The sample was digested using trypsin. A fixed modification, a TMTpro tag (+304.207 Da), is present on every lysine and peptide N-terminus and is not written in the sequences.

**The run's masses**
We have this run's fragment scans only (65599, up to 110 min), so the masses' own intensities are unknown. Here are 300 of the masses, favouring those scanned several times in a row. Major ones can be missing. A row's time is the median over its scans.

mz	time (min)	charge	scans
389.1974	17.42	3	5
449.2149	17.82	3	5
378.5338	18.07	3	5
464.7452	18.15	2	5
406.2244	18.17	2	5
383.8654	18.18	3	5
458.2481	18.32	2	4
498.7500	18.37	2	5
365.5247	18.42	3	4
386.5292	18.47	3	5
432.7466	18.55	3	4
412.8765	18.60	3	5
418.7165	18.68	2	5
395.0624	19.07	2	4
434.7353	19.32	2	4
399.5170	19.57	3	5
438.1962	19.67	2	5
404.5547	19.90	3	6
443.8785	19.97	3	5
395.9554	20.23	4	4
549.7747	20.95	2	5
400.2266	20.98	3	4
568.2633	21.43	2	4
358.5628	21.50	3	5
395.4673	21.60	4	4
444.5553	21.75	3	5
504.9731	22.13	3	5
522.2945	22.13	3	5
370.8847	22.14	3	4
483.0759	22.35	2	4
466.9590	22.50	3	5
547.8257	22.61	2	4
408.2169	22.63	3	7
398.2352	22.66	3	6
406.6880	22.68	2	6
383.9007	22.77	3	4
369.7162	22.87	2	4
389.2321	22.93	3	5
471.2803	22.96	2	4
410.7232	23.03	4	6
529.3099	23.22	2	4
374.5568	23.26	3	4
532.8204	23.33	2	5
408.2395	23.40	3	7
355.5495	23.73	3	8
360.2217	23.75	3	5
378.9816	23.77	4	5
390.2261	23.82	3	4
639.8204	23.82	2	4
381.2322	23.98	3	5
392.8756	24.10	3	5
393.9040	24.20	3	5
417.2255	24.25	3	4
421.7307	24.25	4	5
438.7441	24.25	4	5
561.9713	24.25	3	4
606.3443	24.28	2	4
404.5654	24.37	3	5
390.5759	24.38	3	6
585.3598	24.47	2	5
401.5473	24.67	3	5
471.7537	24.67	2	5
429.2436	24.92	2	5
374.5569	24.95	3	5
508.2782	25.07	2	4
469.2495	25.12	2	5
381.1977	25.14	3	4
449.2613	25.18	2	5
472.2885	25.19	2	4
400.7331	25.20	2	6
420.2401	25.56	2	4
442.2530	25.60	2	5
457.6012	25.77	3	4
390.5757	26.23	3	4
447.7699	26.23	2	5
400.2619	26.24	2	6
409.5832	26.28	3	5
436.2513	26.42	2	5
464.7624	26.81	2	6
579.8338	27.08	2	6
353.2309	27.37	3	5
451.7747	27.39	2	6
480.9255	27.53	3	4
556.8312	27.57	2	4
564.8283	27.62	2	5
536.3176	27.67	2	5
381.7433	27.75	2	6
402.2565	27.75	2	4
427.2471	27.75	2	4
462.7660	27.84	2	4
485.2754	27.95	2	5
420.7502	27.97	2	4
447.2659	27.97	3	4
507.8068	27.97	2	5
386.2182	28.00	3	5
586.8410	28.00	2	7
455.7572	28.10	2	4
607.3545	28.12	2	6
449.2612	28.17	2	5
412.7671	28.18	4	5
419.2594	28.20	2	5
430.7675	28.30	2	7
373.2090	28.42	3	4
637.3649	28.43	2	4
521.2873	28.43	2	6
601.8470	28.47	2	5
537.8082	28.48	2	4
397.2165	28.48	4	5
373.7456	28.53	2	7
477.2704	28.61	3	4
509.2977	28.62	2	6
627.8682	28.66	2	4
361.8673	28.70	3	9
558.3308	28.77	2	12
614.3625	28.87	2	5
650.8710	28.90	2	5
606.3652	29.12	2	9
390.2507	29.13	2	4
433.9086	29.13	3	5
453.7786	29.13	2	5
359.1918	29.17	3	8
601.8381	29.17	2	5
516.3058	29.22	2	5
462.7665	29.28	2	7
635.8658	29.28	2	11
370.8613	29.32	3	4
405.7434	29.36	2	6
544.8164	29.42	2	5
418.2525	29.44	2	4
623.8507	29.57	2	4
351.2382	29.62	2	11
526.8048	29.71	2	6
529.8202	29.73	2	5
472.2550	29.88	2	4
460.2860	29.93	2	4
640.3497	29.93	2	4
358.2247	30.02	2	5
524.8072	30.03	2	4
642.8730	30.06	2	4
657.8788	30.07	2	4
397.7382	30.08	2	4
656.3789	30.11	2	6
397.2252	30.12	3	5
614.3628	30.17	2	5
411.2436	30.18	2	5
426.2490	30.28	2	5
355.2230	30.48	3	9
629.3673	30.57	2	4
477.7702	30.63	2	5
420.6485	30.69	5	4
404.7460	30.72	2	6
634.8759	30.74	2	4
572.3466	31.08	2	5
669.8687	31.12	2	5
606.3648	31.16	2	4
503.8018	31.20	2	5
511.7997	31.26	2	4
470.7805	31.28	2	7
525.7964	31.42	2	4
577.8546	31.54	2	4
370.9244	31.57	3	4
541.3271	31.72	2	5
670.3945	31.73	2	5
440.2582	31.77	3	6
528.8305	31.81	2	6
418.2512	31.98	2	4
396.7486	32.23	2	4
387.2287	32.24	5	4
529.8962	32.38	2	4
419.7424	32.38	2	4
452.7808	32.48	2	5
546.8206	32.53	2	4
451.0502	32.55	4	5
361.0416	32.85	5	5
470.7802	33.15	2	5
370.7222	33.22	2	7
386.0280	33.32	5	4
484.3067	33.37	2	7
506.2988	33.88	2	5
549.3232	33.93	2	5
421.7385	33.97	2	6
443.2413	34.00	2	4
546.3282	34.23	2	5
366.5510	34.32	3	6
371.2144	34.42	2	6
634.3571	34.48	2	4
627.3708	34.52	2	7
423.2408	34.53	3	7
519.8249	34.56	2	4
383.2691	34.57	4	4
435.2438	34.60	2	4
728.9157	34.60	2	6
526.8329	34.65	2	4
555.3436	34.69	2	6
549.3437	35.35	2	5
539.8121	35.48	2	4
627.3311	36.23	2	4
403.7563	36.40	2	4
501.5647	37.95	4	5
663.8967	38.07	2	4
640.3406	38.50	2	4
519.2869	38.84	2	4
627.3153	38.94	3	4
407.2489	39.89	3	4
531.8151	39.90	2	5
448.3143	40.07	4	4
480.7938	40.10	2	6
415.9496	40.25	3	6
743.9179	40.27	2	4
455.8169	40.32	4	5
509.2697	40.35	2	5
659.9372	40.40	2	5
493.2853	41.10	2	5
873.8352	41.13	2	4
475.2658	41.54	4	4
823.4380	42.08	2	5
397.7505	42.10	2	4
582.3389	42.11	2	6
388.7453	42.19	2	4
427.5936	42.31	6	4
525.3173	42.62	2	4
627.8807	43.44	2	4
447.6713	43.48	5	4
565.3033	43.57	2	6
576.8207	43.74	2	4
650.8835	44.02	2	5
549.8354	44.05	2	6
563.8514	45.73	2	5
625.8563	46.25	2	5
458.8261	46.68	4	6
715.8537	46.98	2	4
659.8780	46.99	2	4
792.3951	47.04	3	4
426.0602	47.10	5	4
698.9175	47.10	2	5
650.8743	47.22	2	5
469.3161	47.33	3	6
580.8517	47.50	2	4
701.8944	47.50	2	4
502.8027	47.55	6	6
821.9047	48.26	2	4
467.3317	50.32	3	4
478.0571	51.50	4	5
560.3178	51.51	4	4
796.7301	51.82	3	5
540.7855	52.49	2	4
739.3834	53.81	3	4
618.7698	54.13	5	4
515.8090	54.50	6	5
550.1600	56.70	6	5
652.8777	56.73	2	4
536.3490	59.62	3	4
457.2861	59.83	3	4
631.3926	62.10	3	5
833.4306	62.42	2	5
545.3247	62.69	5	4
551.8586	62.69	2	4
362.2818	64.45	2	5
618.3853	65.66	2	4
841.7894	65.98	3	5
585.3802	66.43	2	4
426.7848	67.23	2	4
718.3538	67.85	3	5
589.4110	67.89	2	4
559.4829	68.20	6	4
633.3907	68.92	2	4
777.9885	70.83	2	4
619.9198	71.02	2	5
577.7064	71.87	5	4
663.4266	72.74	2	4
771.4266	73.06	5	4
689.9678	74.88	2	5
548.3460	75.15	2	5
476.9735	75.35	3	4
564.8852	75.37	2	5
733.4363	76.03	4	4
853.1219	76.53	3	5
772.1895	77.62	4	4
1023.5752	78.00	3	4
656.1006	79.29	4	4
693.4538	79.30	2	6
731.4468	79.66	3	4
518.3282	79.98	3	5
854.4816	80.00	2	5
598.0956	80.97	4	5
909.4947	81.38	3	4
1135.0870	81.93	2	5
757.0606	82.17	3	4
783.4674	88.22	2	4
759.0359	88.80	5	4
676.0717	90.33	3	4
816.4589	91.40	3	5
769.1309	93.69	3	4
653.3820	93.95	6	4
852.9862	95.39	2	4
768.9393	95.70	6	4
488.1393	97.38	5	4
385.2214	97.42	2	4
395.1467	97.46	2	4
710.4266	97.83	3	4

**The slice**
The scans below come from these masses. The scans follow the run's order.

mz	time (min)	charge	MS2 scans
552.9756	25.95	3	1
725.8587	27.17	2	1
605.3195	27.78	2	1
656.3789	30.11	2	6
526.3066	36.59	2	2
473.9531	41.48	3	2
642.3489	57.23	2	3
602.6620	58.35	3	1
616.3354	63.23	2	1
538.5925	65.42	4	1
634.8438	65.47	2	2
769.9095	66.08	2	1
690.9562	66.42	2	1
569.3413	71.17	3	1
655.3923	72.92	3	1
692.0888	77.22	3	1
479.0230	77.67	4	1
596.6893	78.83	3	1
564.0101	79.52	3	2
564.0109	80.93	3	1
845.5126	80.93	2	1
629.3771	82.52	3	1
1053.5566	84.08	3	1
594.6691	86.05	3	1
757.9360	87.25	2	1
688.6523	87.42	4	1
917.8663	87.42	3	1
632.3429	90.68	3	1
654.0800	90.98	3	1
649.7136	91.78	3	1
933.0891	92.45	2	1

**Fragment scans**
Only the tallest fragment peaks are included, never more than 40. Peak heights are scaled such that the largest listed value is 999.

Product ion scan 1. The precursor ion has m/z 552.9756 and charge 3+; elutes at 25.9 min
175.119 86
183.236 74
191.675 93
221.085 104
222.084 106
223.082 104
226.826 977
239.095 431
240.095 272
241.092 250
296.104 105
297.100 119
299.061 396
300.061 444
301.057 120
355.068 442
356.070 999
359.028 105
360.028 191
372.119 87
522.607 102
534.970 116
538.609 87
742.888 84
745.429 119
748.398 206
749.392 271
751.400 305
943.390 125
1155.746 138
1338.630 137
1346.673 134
Proposed sequence: none found

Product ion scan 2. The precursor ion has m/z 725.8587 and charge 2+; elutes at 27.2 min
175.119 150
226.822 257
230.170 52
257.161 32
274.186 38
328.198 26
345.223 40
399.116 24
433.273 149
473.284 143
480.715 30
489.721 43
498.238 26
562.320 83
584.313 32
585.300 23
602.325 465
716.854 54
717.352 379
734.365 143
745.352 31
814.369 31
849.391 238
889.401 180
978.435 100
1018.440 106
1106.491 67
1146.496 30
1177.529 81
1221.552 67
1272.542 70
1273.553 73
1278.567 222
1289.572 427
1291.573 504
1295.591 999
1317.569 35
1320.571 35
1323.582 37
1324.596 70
Proposed sequence: QEGDDEQAVR
Confidence: 99%
Annotation:
mz,ion
175.119,y1+
274.186,y2+
345.223,y3+
473.284,y4+
602.325,y5+
717.352,y6+
889.401,y8+
1018.440,y9+
433.273,b1+
562.320,b2+
734.365,b4+
849.391,b5+
978.435,b6+
1106.491,b7+
1177.529,b8+
257.161,y2-NH3+
328.198,y3-NH3+
584.313,y5-H2O+
585.300,y5-NH3+
814.369,y7-H2O+
716.854,p-H2O++

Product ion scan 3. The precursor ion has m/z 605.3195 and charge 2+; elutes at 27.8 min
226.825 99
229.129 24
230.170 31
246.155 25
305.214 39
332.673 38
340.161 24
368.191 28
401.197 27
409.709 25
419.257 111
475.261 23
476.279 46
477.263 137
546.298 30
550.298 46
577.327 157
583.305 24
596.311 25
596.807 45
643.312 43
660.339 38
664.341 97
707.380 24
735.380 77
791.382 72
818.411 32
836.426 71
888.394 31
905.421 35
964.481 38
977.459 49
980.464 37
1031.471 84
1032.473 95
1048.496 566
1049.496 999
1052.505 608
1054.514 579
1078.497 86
Proposed sequence: NMNATQAR
Confidence: 99%
Annotation:
mz,ion
246.155,y2+
475.261,y4+
546.298,y5+
660.339,y6+
791.382,y7+
419.257,b1+
550.298,b2+
664.341,b3+
735.380,b4+
836.426,b5+
964.481,b6+
229.129,y2-NH3+
643.312,y6-NH3+
818.411,b5-H2O+
707.380,a4+
596.311,p-H2O++
596.807,p-NH3++
305.214,intact tag

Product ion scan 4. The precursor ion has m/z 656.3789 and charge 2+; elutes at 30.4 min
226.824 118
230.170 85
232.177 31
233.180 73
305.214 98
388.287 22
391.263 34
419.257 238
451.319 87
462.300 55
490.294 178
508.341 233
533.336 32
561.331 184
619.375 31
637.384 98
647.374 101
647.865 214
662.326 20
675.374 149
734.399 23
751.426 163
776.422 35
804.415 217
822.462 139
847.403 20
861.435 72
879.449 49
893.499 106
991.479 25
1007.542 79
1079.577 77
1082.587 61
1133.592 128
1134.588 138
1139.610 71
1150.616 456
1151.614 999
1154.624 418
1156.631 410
Proposed sequence: NAANEGK
Confidence: 99%
Annotation:
mz,ion
451.319,y1+
508.341,y2+
637.384,y3+
751.426,y4+
822.462,y5+
893.499,y6+
419.257,b1+
490.294,b2+
561.331,b3+
675.374,b4+
804.415,b5+
861.435,b6+
619.375,y3-H2O+
734.399,y4-NH3+
391.263,a1+
462.300,a2+
533.336,a3+
776.422,a5+
647.374,p-H2O++
647.865,p-NH3++
305.214,intact tag

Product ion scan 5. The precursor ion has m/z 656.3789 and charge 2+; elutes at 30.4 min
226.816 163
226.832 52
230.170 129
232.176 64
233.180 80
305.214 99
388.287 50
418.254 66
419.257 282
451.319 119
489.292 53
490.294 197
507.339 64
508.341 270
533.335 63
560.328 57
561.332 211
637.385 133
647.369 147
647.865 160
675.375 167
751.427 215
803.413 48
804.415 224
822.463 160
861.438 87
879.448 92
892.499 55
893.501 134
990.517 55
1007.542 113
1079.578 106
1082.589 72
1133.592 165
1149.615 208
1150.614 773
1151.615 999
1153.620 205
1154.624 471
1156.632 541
The same precursor as scan 4 and at about the same time. The peaks in common include scan 4's b5+, b6+, y1+, y2+, y3+, y4+, y5+ and y6+.
Proposed sequence: NAANEGK
Confidence: 99%
Annotation:
mz,ion
451.319,y1+
508.341,y2+
637.385,y3+
751.427,y4+
822.463,y5+
893.501,y6+
419.257,b1+
490.294,b2+
561.332,b3+
675.375,b4+
804.415,b5+
861.438,b6+
533.335,a3+
647.369,p-H2O++
647.865,p-NH3++
305.214,intact tag

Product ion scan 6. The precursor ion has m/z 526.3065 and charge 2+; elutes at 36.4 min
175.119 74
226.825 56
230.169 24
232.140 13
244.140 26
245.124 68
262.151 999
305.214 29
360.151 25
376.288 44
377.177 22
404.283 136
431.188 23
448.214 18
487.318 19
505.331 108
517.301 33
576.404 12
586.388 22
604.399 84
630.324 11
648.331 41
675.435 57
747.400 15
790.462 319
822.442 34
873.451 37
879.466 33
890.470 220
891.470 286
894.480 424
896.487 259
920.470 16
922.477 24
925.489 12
Proposed sequence: VTVADSR
Confidence: 99%
Annotation:
mz,ion
175.119,y1+
262.151,y2+
377.177,y3+
448.214,y4+
648.331,y6+
404.283,b1+
505.331,b2+
604.399,b3+
675.435,b4+
790.462,b5+
244.140,y2-H2O+
245.124,y2-NH3+
360.151,y3-NH3+
431.188,y4-NH3+
630.324,y6-H2O+
487.318,b2-H2O+
586.388,b3-H2O+
376.288,a1+
576.404,a3+
517.301,p-H2O++
305.214,intact tag

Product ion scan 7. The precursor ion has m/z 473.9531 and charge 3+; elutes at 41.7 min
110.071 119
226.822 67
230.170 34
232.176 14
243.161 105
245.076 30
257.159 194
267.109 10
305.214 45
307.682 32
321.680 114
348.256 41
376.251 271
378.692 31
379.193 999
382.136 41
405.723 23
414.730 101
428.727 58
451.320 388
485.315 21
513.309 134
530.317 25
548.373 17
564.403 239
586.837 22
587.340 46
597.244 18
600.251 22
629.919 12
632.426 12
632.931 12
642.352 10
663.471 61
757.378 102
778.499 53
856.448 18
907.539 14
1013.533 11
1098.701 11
Proposed sequence: AHEDVIK
Confidence: 50%
Alternatives: AHEDVLK 50%
Annotation (best match):
mz,ion
451.320,y1+
564.403,y2+
663.471,y3+
778.499,y4+
907.539,y5+
376.251,b1+
513.309,b2+
257.159,b2++
642.352,b3+
321.680,b3++
757.378,b4+
379.193,b4++
856.448,b5+
428.727,b5++
348.256,a1+
485.315,a2+
245.076,int(ED)
267.109,int(HE)
382.136,int(HED)
110.071,immonium H
305.214,intact tag

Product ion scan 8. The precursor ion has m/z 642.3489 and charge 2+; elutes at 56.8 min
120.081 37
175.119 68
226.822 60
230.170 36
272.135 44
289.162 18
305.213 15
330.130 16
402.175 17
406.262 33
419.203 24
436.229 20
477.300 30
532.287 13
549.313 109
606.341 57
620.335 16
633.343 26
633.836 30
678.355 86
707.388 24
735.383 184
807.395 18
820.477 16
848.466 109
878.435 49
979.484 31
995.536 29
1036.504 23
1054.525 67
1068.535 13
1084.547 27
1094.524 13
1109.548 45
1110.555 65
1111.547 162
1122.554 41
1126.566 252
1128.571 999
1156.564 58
Proposed sequence: TAEELFNR
Confidence: 99%
Annotation:
mz,ion
175.119,y1+
289.162,y2+
436.229,y3+
549.313,y4+
678.355,y5+
807.395,y6+
878.435,y7+
406.262,b1+
477.300,b2+
606.341,b3+
735.383,b4+
848.466,b5+
995.536,b6+
272.135,y2-NH3+
419.203,y3-NH3+
532.287,y4-NH3+
707.388,a4+
820.477,a5+
633.343,p-H2O++
633.836,p-NH3++
330.130,int(AEE)
120.081,immonium F
305.213,intact tag

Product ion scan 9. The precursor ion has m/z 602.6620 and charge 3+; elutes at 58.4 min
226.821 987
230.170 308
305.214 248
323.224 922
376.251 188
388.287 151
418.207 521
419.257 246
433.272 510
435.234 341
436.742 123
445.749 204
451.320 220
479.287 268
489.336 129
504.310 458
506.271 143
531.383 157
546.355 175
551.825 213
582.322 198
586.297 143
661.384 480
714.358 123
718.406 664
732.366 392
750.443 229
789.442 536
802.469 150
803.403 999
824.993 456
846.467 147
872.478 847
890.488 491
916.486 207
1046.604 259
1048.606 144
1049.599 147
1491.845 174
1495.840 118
Proposed sequence: QLN(+0.98)GATIAEPAPYR
Confidence: 99%
Annotation:
mz,ion
435.234,y3+
506.271,y4+
732.366,y6+
803.403,y7+
916.486,y8+
433.272,b1+
546.355,b2+
661.384,b3+
718.406,b4+
789.442,b5+
890.488,b6+
418.207,y3-NH3+
586.297,y5-NH3+
714.358,y6-H2O+
872.478,b6-H2O+
305.214,intact tag

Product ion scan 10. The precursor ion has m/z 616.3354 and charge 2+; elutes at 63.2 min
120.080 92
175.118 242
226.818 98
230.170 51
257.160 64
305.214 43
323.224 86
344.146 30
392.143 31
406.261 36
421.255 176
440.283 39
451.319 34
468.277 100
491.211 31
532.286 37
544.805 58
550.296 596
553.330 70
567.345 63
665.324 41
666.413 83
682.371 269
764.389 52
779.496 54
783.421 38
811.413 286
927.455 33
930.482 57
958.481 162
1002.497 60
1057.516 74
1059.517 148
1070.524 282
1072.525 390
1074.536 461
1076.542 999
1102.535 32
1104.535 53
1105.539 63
Proposed sequence: YVDEFVR
Confidence: 99%
Annotation:
mz,ion
175.118,y1+
421.255,y3+
550.296,y4+
665.324,y5+
764.389,y6+
468.277,b1+
567.345,b2+
682.371,b3+
811.413,b4+
958.481,b5+
257.160,y2-NH3+
532.286,y4-H2O+
440.283,a1+
783.421,a4+
930.482,a5+
344.146,int(VDE)
392.143,int(DEF)
491.211,int(VDEF)
120.080,immonium F
305.214,intact tag

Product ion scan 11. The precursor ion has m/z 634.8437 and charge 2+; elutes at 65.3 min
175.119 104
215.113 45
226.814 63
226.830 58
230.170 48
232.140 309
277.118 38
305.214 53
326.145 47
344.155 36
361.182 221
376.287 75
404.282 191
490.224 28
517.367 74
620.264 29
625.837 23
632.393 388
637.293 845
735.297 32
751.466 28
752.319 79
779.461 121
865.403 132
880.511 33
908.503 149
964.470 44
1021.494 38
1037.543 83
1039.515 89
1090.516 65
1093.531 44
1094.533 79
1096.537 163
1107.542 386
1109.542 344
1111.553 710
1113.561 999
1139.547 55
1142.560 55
Proposed sequence: VLDFEEGR
Confidence: 99%
Annotation:
mz,ion
175.119,y1+
232.140,y2+
361.182,y3+
490.224,y4+
637.293,y5+
752.319,y6+
865.403,y7+
404.282,b1+
517.367,b2+
632.393,b3+
779.461,b4+
908.503,b5+
1037.543,b6+
215.113,y2-NH3+
344.155,y3-NH3+
620.264,y5-NH3+
735.297,y6-NH3+
376.287,a1+
751.466,a4+
880.511,a5+
625.837,p-H2O++
277.118,int(FE)
305.214,intact tag

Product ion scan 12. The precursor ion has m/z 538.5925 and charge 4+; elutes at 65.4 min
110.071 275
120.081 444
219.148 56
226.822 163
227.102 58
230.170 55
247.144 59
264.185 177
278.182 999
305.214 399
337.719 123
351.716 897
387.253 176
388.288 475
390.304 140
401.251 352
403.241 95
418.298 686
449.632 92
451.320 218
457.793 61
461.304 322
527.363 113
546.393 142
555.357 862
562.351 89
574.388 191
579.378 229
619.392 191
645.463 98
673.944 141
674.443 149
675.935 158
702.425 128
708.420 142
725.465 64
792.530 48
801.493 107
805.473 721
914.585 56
Proposed sequence: LHFVLKPEQK
Confidence: 99%
Annotation:
mz,ion
451.320,y1+
579.378,y2+
708.420,y3+
805.473,y4+
403.241,y4++
619.392,y5++
675.935,y6++
725.465,y7++
418.298,b1+
555.357,b2+
278.182,b2++
702.425,b3+
351.716,b3++
801.493,b4+
401.251,b4++
914.585,b5+
457.793,b5++
673.944,b6++
449.632,b6+++
562.351,y2-NH3+
390.304,a1+
527.363,a2+
219.148,int(FV-CO)
227.102,int(PE)
247.144,int(FV)
546.393,int(LK)
645.463,int(VLK)
792.530,int(FVLK)
110.071,immonium H
120.081,immonium F
305.214,intact tag
674.443,b6++ isotope

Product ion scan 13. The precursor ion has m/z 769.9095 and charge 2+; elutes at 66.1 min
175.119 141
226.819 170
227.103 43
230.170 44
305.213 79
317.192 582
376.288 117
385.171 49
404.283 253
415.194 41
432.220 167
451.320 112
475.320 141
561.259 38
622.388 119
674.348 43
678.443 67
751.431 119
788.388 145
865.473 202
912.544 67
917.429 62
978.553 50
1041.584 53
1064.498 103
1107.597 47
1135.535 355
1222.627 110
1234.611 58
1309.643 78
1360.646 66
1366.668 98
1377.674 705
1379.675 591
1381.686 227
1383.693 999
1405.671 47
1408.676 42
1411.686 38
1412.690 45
Proposed sequence: VAFENIEDAAR
Confidence: 99%
Annotation:
mz,ion
175.119,y1+
317.192,y3+
432.220,y4+
561.259,y5+
674.348,y6+
788.388,y7+
917.429,y8+
1064.498,y9+
1135.535,y10+
404.283,b1+
475.320,b2+
622.388,b3+
751.431,b4+
865.473,b5+
978.553,b6+
1107.597,b7+
1222.627,b8+
415.194,y4-NH3+
376.288,a1+
305.213,intact tag

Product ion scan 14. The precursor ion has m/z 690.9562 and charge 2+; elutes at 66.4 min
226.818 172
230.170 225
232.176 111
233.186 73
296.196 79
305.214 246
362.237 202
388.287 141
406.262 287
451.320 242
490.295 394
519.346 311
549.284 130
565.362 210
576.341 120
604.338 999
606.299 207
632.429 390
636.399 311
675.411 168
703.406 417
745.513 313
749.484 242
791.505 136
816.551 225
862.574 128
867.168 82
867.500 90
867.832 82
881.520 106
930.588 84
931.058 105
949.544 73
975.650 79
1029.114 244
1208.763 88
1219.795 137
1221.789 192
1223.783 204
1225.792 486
Proposed sequence: TILLANK
Confidence: 99%
Annotation:
mz,ion
451.320,y1+
565.362,y2+
636.399,y3+
749.484,y4+
862.574,y5+
975.650,y6+
406.262,b1+
519.346,b2+
632.429,b3+
745.513,b4+
816.551,b5+
930.588,b6+
305.214,intact tag

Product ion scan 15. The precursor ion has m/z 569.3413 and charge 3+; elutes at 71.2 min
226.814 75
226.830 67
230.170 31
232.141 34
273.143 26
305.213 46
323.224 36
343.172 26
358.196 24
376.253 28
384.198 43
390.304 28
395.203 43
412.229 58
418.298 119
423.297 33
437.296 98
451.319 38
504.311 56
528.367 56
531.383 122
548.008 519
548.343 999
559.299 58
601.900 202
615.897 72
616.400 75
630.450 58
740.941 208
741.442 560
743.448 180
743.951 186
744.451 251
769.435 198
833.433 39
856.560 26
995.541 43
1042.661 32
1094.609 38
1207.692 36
Proposed sequence: LLVSRPIFPM(+15.99)GR
Confidence: 90%
Annotation:
mz,ion
232.141,y2+
833.433,y7+
418.298,b1+
531.383,b2+
630.450,b3+
437.296,b5++
615.897,b8++
412.229,y4-CH4SO+
559.299,y5-CH4SO+
769.435,y7-CH4SO+
856.560,b5-NH3+
390.304,a1+
548.008,p-CH4SO+++
305.213,intact tag
548.343,p-CH4SO+++ isotope
616.400,b8++ isotope

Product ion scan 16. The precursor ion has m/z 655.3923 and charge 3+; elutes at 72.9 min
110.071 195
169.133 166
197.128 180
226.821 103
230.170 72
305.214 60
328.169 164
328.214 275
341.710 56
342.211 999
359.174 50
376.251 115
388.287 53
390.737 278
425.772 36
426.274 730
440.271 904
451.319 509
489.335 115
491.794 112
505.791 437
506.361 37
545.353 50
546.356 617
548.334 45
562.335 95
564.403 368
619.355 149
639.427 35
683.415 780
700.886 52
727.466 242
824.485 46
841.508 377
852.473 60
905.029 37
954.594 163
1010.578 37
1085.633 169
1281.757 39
Proposed sequence: ALGHPVMINYLK
Confidence: 99%
Annotation:
mz,ion
451.319,y1+
564.403,y2+
727.466,y3+
841.508,y4+
954.594,y5+
1085.633,y6+
1281.757,y8+
376.251,b1+
489.335,b2+
546.356,b3+
683.415,b4+
342.211,b4++
390.737,b5++
440.271,b6++
1010.578,b7+
505.791,b7++
562.335,b8++
619.355,b9++
700.886,b10++
824.485,y4-NH3+
169.133,int(PV-CO)
197.128,int(PV)
328.169,int(PVM)
359.174,int(MIN)
110.071,immonium H
305.214,intact tag

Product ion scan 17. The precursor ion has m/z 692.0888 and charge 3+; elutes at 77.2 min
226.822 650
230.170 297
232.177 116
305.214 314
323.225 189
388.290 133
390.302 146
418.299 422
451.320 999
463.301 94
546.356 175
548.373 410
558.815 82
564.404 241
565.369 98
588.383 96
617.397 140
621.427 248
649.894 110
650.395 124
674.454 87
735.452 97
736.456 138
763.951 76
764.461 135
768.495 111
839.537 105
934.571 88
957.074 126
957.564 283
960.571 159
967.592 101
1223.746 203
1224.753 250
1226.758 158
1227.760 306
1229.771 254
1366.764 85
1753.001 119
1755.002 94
Proposed sequence: IFWKDVEPK
Confidence: 80%
Annotation:
mz,ion
451.320,y1+
548.373,y2+
418.299,b1+
565.369,b2+
649.894,b5++
763.951,b7++
390.302,a1+
305.214,intact tag
650.395,b5++ isotope
Probable second peptide in the scan: LQAFGLK (2+), giving b2+ 546.356, y2+ 564.404, b3+ 617.397, y3+ 621.427, b4+ 764.461, y4+ 768.495, y5+ 839.537, b6+ 934.571, y6+ 967.592

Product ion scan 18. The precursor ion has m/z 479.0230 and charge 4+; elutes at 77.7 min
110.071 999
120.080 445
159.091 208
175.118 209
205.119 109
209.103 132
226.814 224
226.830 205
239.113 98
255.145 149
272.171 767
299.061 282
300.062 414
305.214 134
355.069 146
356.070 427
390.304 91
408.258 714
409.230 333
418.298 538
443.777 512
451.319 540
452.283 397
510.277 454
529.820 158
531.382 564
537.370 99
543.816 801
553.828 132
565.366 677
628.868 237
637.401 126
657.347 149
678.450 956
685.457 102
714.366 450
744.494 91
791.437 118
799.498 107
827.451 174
Proposed sequence: FLLHAAELGFTHPR
Confidence: 99%
Annotation:
mz,ion
175.118,y1+
272.171,y2+
409.230,y3+
205.119,y3++
510.277,y4+
657.347,y5+
714.366,y6+
827.451,y7+
452.283,b1+
565.366,b2+
678.450,b3+
408.258,b4++
443.777,b5++
543.816,b7++
628.868,b9++
255.145,y2-NH3+
537.370,a2+
209.103,int(HA)
239.113,int(TH)
110.071,immonium H
120.080,immonium F
305.214,intact tag

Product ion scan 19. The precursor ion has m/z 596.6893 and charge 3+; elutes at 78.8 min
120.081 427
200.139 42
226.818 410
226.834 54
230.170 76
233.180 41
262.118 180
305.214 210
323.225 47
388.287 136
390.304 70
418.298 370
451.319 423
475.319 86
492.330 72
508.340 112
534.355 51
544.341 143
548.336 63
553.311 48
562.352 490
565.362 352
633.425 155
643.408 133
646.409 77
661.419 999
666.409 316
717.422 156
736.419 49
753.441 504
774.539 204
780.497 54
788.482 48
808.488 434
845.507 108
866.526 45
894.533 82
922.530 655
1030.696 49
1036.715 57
Proposed sequence: IGSVFNISTNK
Confidence: 99%
Annotation:
mz,ion
451.319,y1+
565.362,y2+
666.409,y3+
753.441,y4+
866.526,y5+
418.298,b1+
475.319,b2+
562.352,b3+
661.419,b4+
808.488,b5+
922.530,b6+
548.336,y2-NH3+
736.419,y4-NH3+
544.341,b3-H2O+
643.408,b4-H2O+
390.304,a1+
534.355,a3+
633.425,a4+
780.497,a5+
894.533,p++
262.118,int(FN)
120.081,immonium F
305.214,intact tag

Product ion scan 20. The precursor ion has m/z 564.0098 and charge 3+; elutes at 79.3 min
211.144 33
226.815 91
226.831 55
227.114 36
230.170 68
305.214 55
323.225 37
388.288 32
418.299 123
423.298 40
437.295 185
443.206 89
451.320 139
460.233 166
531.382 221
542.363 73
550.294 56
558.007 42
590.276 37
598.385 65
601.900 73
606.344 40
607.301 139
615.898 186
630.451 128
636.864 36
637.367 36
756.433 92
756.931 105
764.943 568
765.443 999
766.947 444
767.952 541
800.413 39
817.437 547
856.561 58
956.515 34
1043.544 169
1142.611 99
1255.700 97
Compared with scan 15, the neutral mass is about 15.99 Da lighter. Recurring here: scan 15's b1+, b2+, b3+, b5++ and b8++. Moved by the same mass: that scan's y7+ to 817.437.
Proposed sequence: LLVSRPIFPMGR
Confidence: 99%
Annotation:
mz,ion
460.233,y4+
607.301,y5+
817.437,y7+
636.864,y11++
418.299,b1+
531.382,b2+
630.451,b3+
437.295,b5++
542.363,b7++
615.898,b8++
443.206,y4-NH3+
590.276,y5-NH3+
800.413,y7-NH3+
956.515,y8-NH3+
1043.544,y9-NH3+
1142.611,y10-NH3+
1255.700,y11-NH3+
856.561,b5-NH3+
558.007,p-H2O+++
211.144,int(PI)
305.214,intact tag
637.367,y11++ isotope

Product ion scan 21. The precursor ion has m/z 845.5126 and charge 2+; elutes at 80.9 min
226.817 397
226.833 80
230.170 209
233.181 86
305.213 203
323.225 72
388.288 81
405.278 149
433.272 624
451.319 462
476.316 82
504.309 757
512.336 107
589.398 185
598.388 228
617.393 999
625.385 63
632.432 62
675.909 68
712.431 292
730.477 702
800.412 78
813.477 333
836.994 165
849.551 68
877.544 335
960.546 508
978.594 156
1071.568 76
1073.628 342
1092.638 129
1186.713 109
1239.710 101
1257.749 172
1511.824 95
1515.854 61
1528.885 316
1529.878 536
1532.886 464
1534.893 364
Proposed sequence: QAIIFTNFK
Confidence: 99%
Annotation:
mz,ion
451.319,y1+
598.388,y2+
712.431,y3+
813.477,y4+
960.546,y5+
1073.628,y6+
1186.713,y7+
1257.749,y8+
433.272,b1+
504.309,b2+
617.393,b3+
730.477,b4+
877.544,b5+
978.594,b6+
1092.638,b7+
1239.710,b8+
405.278,a1+
476.316,a2+
589.398,a3+
849.551,a5+
836.994,p-NH3++
305.213,intact tag

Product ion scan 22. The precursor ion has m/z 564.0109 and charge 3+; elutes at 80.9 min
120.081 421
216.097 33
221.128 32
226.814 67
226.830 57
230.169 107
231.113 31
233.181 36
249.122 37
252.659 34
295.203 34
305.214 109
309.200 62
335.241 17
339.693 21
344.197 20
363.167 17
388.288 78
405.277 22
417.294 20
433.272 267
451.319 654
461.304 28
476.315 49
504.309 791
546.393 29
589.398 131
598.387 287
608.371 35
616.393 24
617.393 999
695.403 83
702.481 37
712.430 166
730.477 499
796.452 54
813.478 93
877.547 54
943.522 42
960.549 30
Same neutral mass as scan 21, in a different charge state and at about the same time. The peaks in common include scan 21's b3+, b4+, b5+, y1+, y2+, y3+, y4+ and y5+.
Proposed sequence: QAIIFTNFK
Confidence: 99%
Annotation:
mz,ion
451.319,y1+
598.387,y2+
712.430,y3+
813.478,y4+
960.549,y5+
433.272,b1+
504.309,b2+
617.393,b3+
730.477,b4+
877.547,b5+
695.403,y3-NH3+
796.452,y4-NH3+
943.522,y5-NH3+
405.277,a1+
476.315,a2+
589.398,a3+
702.481,a4+
216.097,int(TN)
221.128,int(FT-CO)
231.113,int(FT-H2O)
249.122,int(FT)
363.167,int(FTN)
120.081,immonium F
305.214,intact tag

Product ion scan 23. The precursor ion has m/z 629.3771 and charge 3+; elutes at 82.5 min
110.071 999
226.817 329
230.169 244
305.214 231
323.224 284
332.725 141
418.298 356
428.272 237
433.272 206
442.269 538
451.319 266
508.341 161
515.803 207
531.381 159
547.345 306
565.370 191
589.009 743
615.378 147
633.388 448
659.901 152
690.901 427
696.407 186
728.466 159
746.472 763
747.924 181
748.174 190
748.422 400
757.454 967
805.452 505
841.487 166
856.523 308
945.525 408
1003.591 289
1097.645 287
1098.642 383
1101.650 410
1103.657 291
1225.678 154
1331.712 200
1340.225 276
Proposed sequence: QISLHFVPTAILSR
Confidence: 90%
Annotation:
mz,ion
757.454,y7+
856.523,y8+
1003.591,y9+
433.272,b1+
633.388,b3+
746.472,b4+
442.269,b5++
515.803,b6++
615.378,b3-H2O+
728.466,b4-H2O+
690.901,b10-H2O++
110.071,immonium H
305.214,intact tag

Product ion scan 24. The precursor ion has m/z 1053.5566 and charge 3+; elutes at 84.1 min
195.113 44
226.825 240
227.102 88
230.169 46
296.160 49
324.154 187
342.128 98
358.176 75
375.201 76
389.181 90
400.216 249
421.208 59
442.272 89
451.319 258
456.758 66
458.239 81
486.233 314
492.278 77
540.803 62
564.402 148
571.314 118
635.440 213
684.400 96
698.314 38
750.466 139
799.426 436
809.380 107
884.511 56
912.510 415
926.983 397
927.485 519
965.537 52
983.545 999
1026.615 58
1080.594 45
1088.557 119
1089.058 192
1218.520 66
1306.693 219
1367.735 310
Proposed sequence: HELDIAPPEPPYQPDEIYDALK
Confidence: 99%
Annotation:
mz,ion
451.319,y1+
564.402,y2+
635.440,y3+
750.466,y4+
1026.615,y6+
1367.735,y9+
926.983,y13++
1088.557,y16++
442.272,b1+
571.314,b2+
684.400,b3+
799.426,b4+
400.216,b4++
912.510,b5+
456.758,b5++
983.545,b6+
492.278,b6++
1080.594,b7+
540.803,b7++
1306.693,b9+
965.537,b6-H2O+
884.511,a5+
195.113,int(PP)
227.102,int(PE)
324.154,int(PPE)
342.128,int(PDE)
358.176,int(PPY)
389.181,int(PYQ)
421.208,int(PPEP)
486.233,int(PPYQ)
698.314,int(PPYQPD)
927.485,y13++ isotope
1089.058,y16++ isotope

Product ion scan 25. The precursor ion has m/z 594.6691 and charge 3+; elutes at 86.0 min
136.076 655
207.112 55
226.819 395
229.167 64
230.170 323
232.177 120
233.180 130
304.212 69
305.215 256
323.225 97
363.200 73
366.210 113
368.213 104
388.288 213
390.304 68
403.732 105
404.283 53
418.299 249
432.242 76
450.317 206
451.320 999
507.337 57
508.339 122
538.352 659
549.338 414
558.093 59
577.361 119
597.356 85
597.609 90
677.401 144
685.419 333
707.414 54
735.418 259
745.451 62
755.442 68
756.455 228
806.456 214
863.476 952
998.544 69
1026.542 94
Proposed sequence: IMWAGYAFSK
Confidence: 99%
Annotation:
mz,ion
451.320,y1+
538.352,y2+
685.419,y3+
756.455,y4+
418.299,b1+
549.338,b2+
735.418,b3+
806.456,b4+
863.476,b5+
1026.542,b6+
390.304,a1+
998.544,a6+
136.076,immonium Y
305.215,intact tag

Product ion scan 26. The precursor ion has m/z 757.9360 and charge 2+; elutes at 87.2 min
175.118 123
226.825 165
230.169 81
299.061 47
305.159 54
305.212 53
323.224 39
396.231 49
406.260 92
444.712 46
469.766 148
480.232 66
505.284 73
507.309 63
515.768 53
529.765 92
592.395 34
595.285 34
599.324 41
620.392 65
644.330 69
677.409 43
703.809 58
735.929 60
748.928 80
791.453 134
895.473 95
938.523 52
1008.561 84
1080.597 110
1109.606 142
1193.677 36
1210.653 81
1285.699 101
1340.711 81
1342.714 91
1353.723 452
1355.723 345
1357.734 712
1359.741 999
Proposed sequence: TTIGNFAALFR
Confidence: 99%
Annotation:
mz,ion
175.118,y1+
895.473,y8+
1008.561,y9+
1109.606,y10+
406.260,b1+
507.309,b2+
620.392,b3+
677.409,b4+
791.453,b5+
938.523,b6+
1080.597,b8+
1193.677,b9+
305.159,y2-NH3+
592.395,a3+
748.928,p-H2O++
305.212,intact tag

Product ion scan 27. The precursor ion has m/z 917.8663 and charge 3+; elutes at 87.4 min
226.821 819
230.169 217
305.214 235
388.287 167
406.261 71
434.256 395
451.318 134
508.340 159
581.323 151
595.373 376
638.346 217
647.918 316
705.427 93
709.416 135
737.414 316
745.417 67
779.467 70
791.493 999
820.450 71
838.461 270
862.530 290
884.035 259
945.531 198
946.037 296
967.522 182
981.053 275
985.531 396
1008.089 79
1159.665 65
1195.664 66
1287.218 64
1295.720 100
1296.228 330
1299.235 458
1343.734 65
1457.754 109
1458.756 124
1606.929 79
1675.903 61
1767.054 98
Proposed sequence: EFGVTFPLFDKAPVSGK
Confidence: 99%
Annotation:
mz,ion
451.318,y1+
508.340,y2+
595.373,y3+
791.493,y5+
862.530,y6+
647.918,y7++
705.427,y8++
1767.054,y11+
884.035,y11++
1008.089,y13++
1159.665,y16++
434.256,b1+
581.323,b2+
638.346,b3+
737.414,b4+
838.461,b5+
985.531,b6+
1195.664,b8+
1457.754,b10+
945.531,b11++
981.053,b12++
820.450,b5-H2O+
967.522,b6-H2O+
406.261,a1+
709.416,a4+
305.214,intact tag
946.037,b11++ isotope
1458.756,b10+ isotope

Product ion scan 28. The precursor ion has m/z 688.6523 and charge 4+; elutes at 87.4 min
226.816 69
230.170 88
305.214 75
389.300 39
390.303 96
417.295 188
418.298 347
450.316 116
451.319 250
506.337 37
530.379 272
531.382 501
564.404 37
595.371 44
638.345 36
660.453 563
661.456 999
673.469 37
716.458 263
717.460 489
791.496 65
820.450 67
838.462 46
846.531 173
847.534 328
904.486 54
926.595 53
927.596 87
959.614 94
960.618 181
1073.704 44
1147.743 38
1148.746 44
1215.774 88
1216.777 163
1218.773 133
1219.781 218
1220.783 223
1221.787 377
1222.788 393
The same neutral mass as scan 27, at another charge and at about the same time. Shared peaks include that scan's b3+, b5+, y1+, y3+ and y5+.
Proposed sequence: EFGVTFPLFDKAPVSGK
Confidence: 90%
Annotation:
mz,ion
451.319,y1+
595.371,y3+
791.496,y5+
638.345,b3+
838.462,b5+
820.450,b5-H2O+
305.214,intact tag

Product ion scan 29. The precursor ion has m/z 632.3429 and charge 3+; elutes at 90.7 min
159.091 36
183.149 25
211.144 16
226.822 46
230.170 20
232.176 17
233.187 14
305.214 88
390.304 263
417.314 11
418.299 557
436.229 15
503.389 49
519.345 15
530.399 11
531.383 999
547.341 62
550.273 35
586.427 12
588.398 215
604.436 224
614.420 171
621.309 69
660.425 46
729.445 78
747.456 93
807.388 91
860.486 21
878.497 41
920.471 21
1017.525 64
Proposed sequence: LELSMPLWANGFGR
Confidence: 99%
Annotation:
mz,ion
436.229,y4+
550.273,y5+
621.309,y6+
807.388,y7+
920.471,y8+
1017.525,y9+
418.299,b1+
547.341,b2+
660.425,b3+
747.456,b4+
878.497,b5+
729.445,b4-H2O+
860.486,b5-H2O+
390.304,a1+
519.345,a2+
183.149,int(PL-CO)
211.144,int(PL)
159.091,immonium W
305.214,intact tag

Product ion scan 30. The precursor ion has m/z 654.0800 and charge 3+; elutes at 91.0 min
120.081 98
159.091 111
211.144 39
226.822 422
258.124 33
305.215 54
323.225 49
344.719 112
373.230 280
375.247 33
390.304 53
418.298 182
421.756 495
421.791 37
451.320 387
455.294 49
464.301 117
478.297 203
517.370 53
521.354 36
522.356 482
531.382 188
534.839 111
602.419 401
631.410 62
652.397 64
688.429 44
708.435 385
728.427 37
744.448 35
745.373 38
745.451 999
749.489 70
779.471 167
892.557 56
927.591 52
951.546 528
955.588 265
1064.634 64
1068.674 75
Proposed sequence: IVNGGPLLLAWAK
Confidence: 99%
Annotation:
mz,ion
451.320,y1+
522.356,y2+
708.435,y3+
779.471,y4+
892.557,y5+
418.298,b1+
517.370,b2+
631.410,b3+
688.429,b4+
745.451,b5+
955.588,b7+
1068.674,b8+
728.427,b5-NH3+
390.304,a1+
927.591,a7+
211.144,int(PL)
258.124,int(AW)
159.091,immonium W
305.215,intact tag

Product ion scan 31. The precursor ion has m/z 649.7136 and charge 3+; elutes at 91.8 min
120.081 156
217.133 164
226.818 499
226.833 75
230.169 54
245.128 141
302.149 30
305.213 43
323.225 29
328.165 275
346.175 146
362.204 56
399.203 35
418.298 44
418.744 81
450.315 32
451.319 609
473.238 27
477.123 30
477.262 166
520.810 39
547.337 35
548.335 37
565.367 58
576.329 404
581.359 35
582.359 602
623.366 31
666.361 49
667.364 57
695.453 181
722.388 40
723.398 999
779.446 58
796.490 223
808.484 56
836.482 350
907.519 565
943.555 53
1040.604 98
Proposed sequence: GDVFIAPFTLMK
Confidence: 99%
Annotation:
mz,ion
451.319,y1+
582.359,y2+
796.490,y4+
943.555,y5+
1040.604,y6+
520.810,y6++
477.262,b2+
576.329,b3+
723.398,b4+
836.482,b5+
907.519,b6+
548.335,a3+
808.484,a5+
217.133,int(PF-CO)
245.128,int(PF)
328.165,int(PFT-H2O)
346.175,int(PFT)
362.204,int(FTL)
120.081,immonium F
305.213,intact tag

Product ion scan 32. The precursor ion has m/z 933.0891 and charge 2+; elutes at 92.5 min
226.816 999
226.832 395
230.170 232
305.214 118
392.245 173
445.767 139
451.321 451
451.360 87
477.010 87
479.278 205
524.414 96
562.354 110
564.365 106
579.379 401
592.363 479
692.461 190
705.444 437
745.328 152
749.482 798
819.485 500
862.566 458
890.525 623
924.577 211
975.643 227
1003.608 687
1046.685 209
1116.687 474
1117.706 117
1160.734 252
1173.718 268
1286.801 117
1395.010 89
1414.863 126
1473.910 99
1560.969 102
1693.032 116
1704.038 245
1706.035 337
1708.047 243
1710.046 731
Proposed sequence: SSLLNALLGLQK
Confidence: 99%
Annotation:
mz,ion
451.321,y1+
579.379,y2+
692.461,y3+
749.482,y4+
862.566,y5+
975.643,y6+
1046.685,y7+
1160.734,y8+
1473.910,y11+
392.245,b1+
479.278,b2+
592.363,b3+
705.444,b4+
819.485,b5+
890.525,b6+
1003.608,b7+
1116.687,b8+
1173.718,b9+
1286.801,b10+
1414.863,b11+
562.354,y2-NH3+
564.365,a3+
924.577,p-NH3++
305.214,intact tag

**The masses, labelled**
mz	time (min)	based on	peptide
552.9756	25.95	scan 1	unassigned
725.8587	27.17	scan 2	QEGDDEQAVR
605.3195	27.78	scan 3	NMNATQAR
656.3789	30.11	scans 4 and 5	NAANEGK
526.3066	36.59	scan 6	VTVADSR
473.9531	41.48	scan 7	AHEDVIK (I or L uncertain)
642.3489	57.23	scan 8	TAEELFNR
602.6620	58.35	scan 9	QLN(+0.98)GATIAEPAPYR
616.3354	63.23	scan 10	YVDEFVR
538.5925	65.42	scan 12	LHFVLKPEQK
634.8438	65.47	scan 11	VLDFEEGR
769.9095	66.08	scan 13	VAFENIEDAAR
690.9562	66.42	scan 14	TILLANK
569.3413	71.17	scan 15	LLVSRPIFPM(+15.99)GR
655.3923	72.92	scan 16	ALGHPVMINYLK
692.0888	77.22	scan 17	IFWKDVEPK (uncertain)
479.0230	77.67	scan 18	FLLHAAELGFTHPR
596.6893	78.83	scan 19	IGSVFNISTNK
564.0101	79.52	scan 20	LLVSRPIFPMGR
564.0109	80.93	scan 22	QAIIFTNFK
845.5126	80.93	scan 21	QAIIFTNFK
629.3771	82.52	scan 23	QISLHFVPTAILSR
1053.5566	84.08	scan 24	HELDIAPPEPPYQPDEIYDALK
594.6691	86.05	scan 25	IMWAGYAFSK
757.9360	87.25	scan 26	TTIGNFAALFR
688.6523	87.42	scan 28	EFGVTFPLFDKAPVSGK
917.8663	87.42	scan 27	EFGVTFPLFDKAPVSGK
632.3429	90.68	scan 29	LELSMPLWANGFGR
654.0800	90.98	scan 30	IVNGGPLLLAWAK
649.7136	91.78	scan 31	GDVFIAPFTLMK
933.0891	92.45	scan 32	SSLLNALLGLQK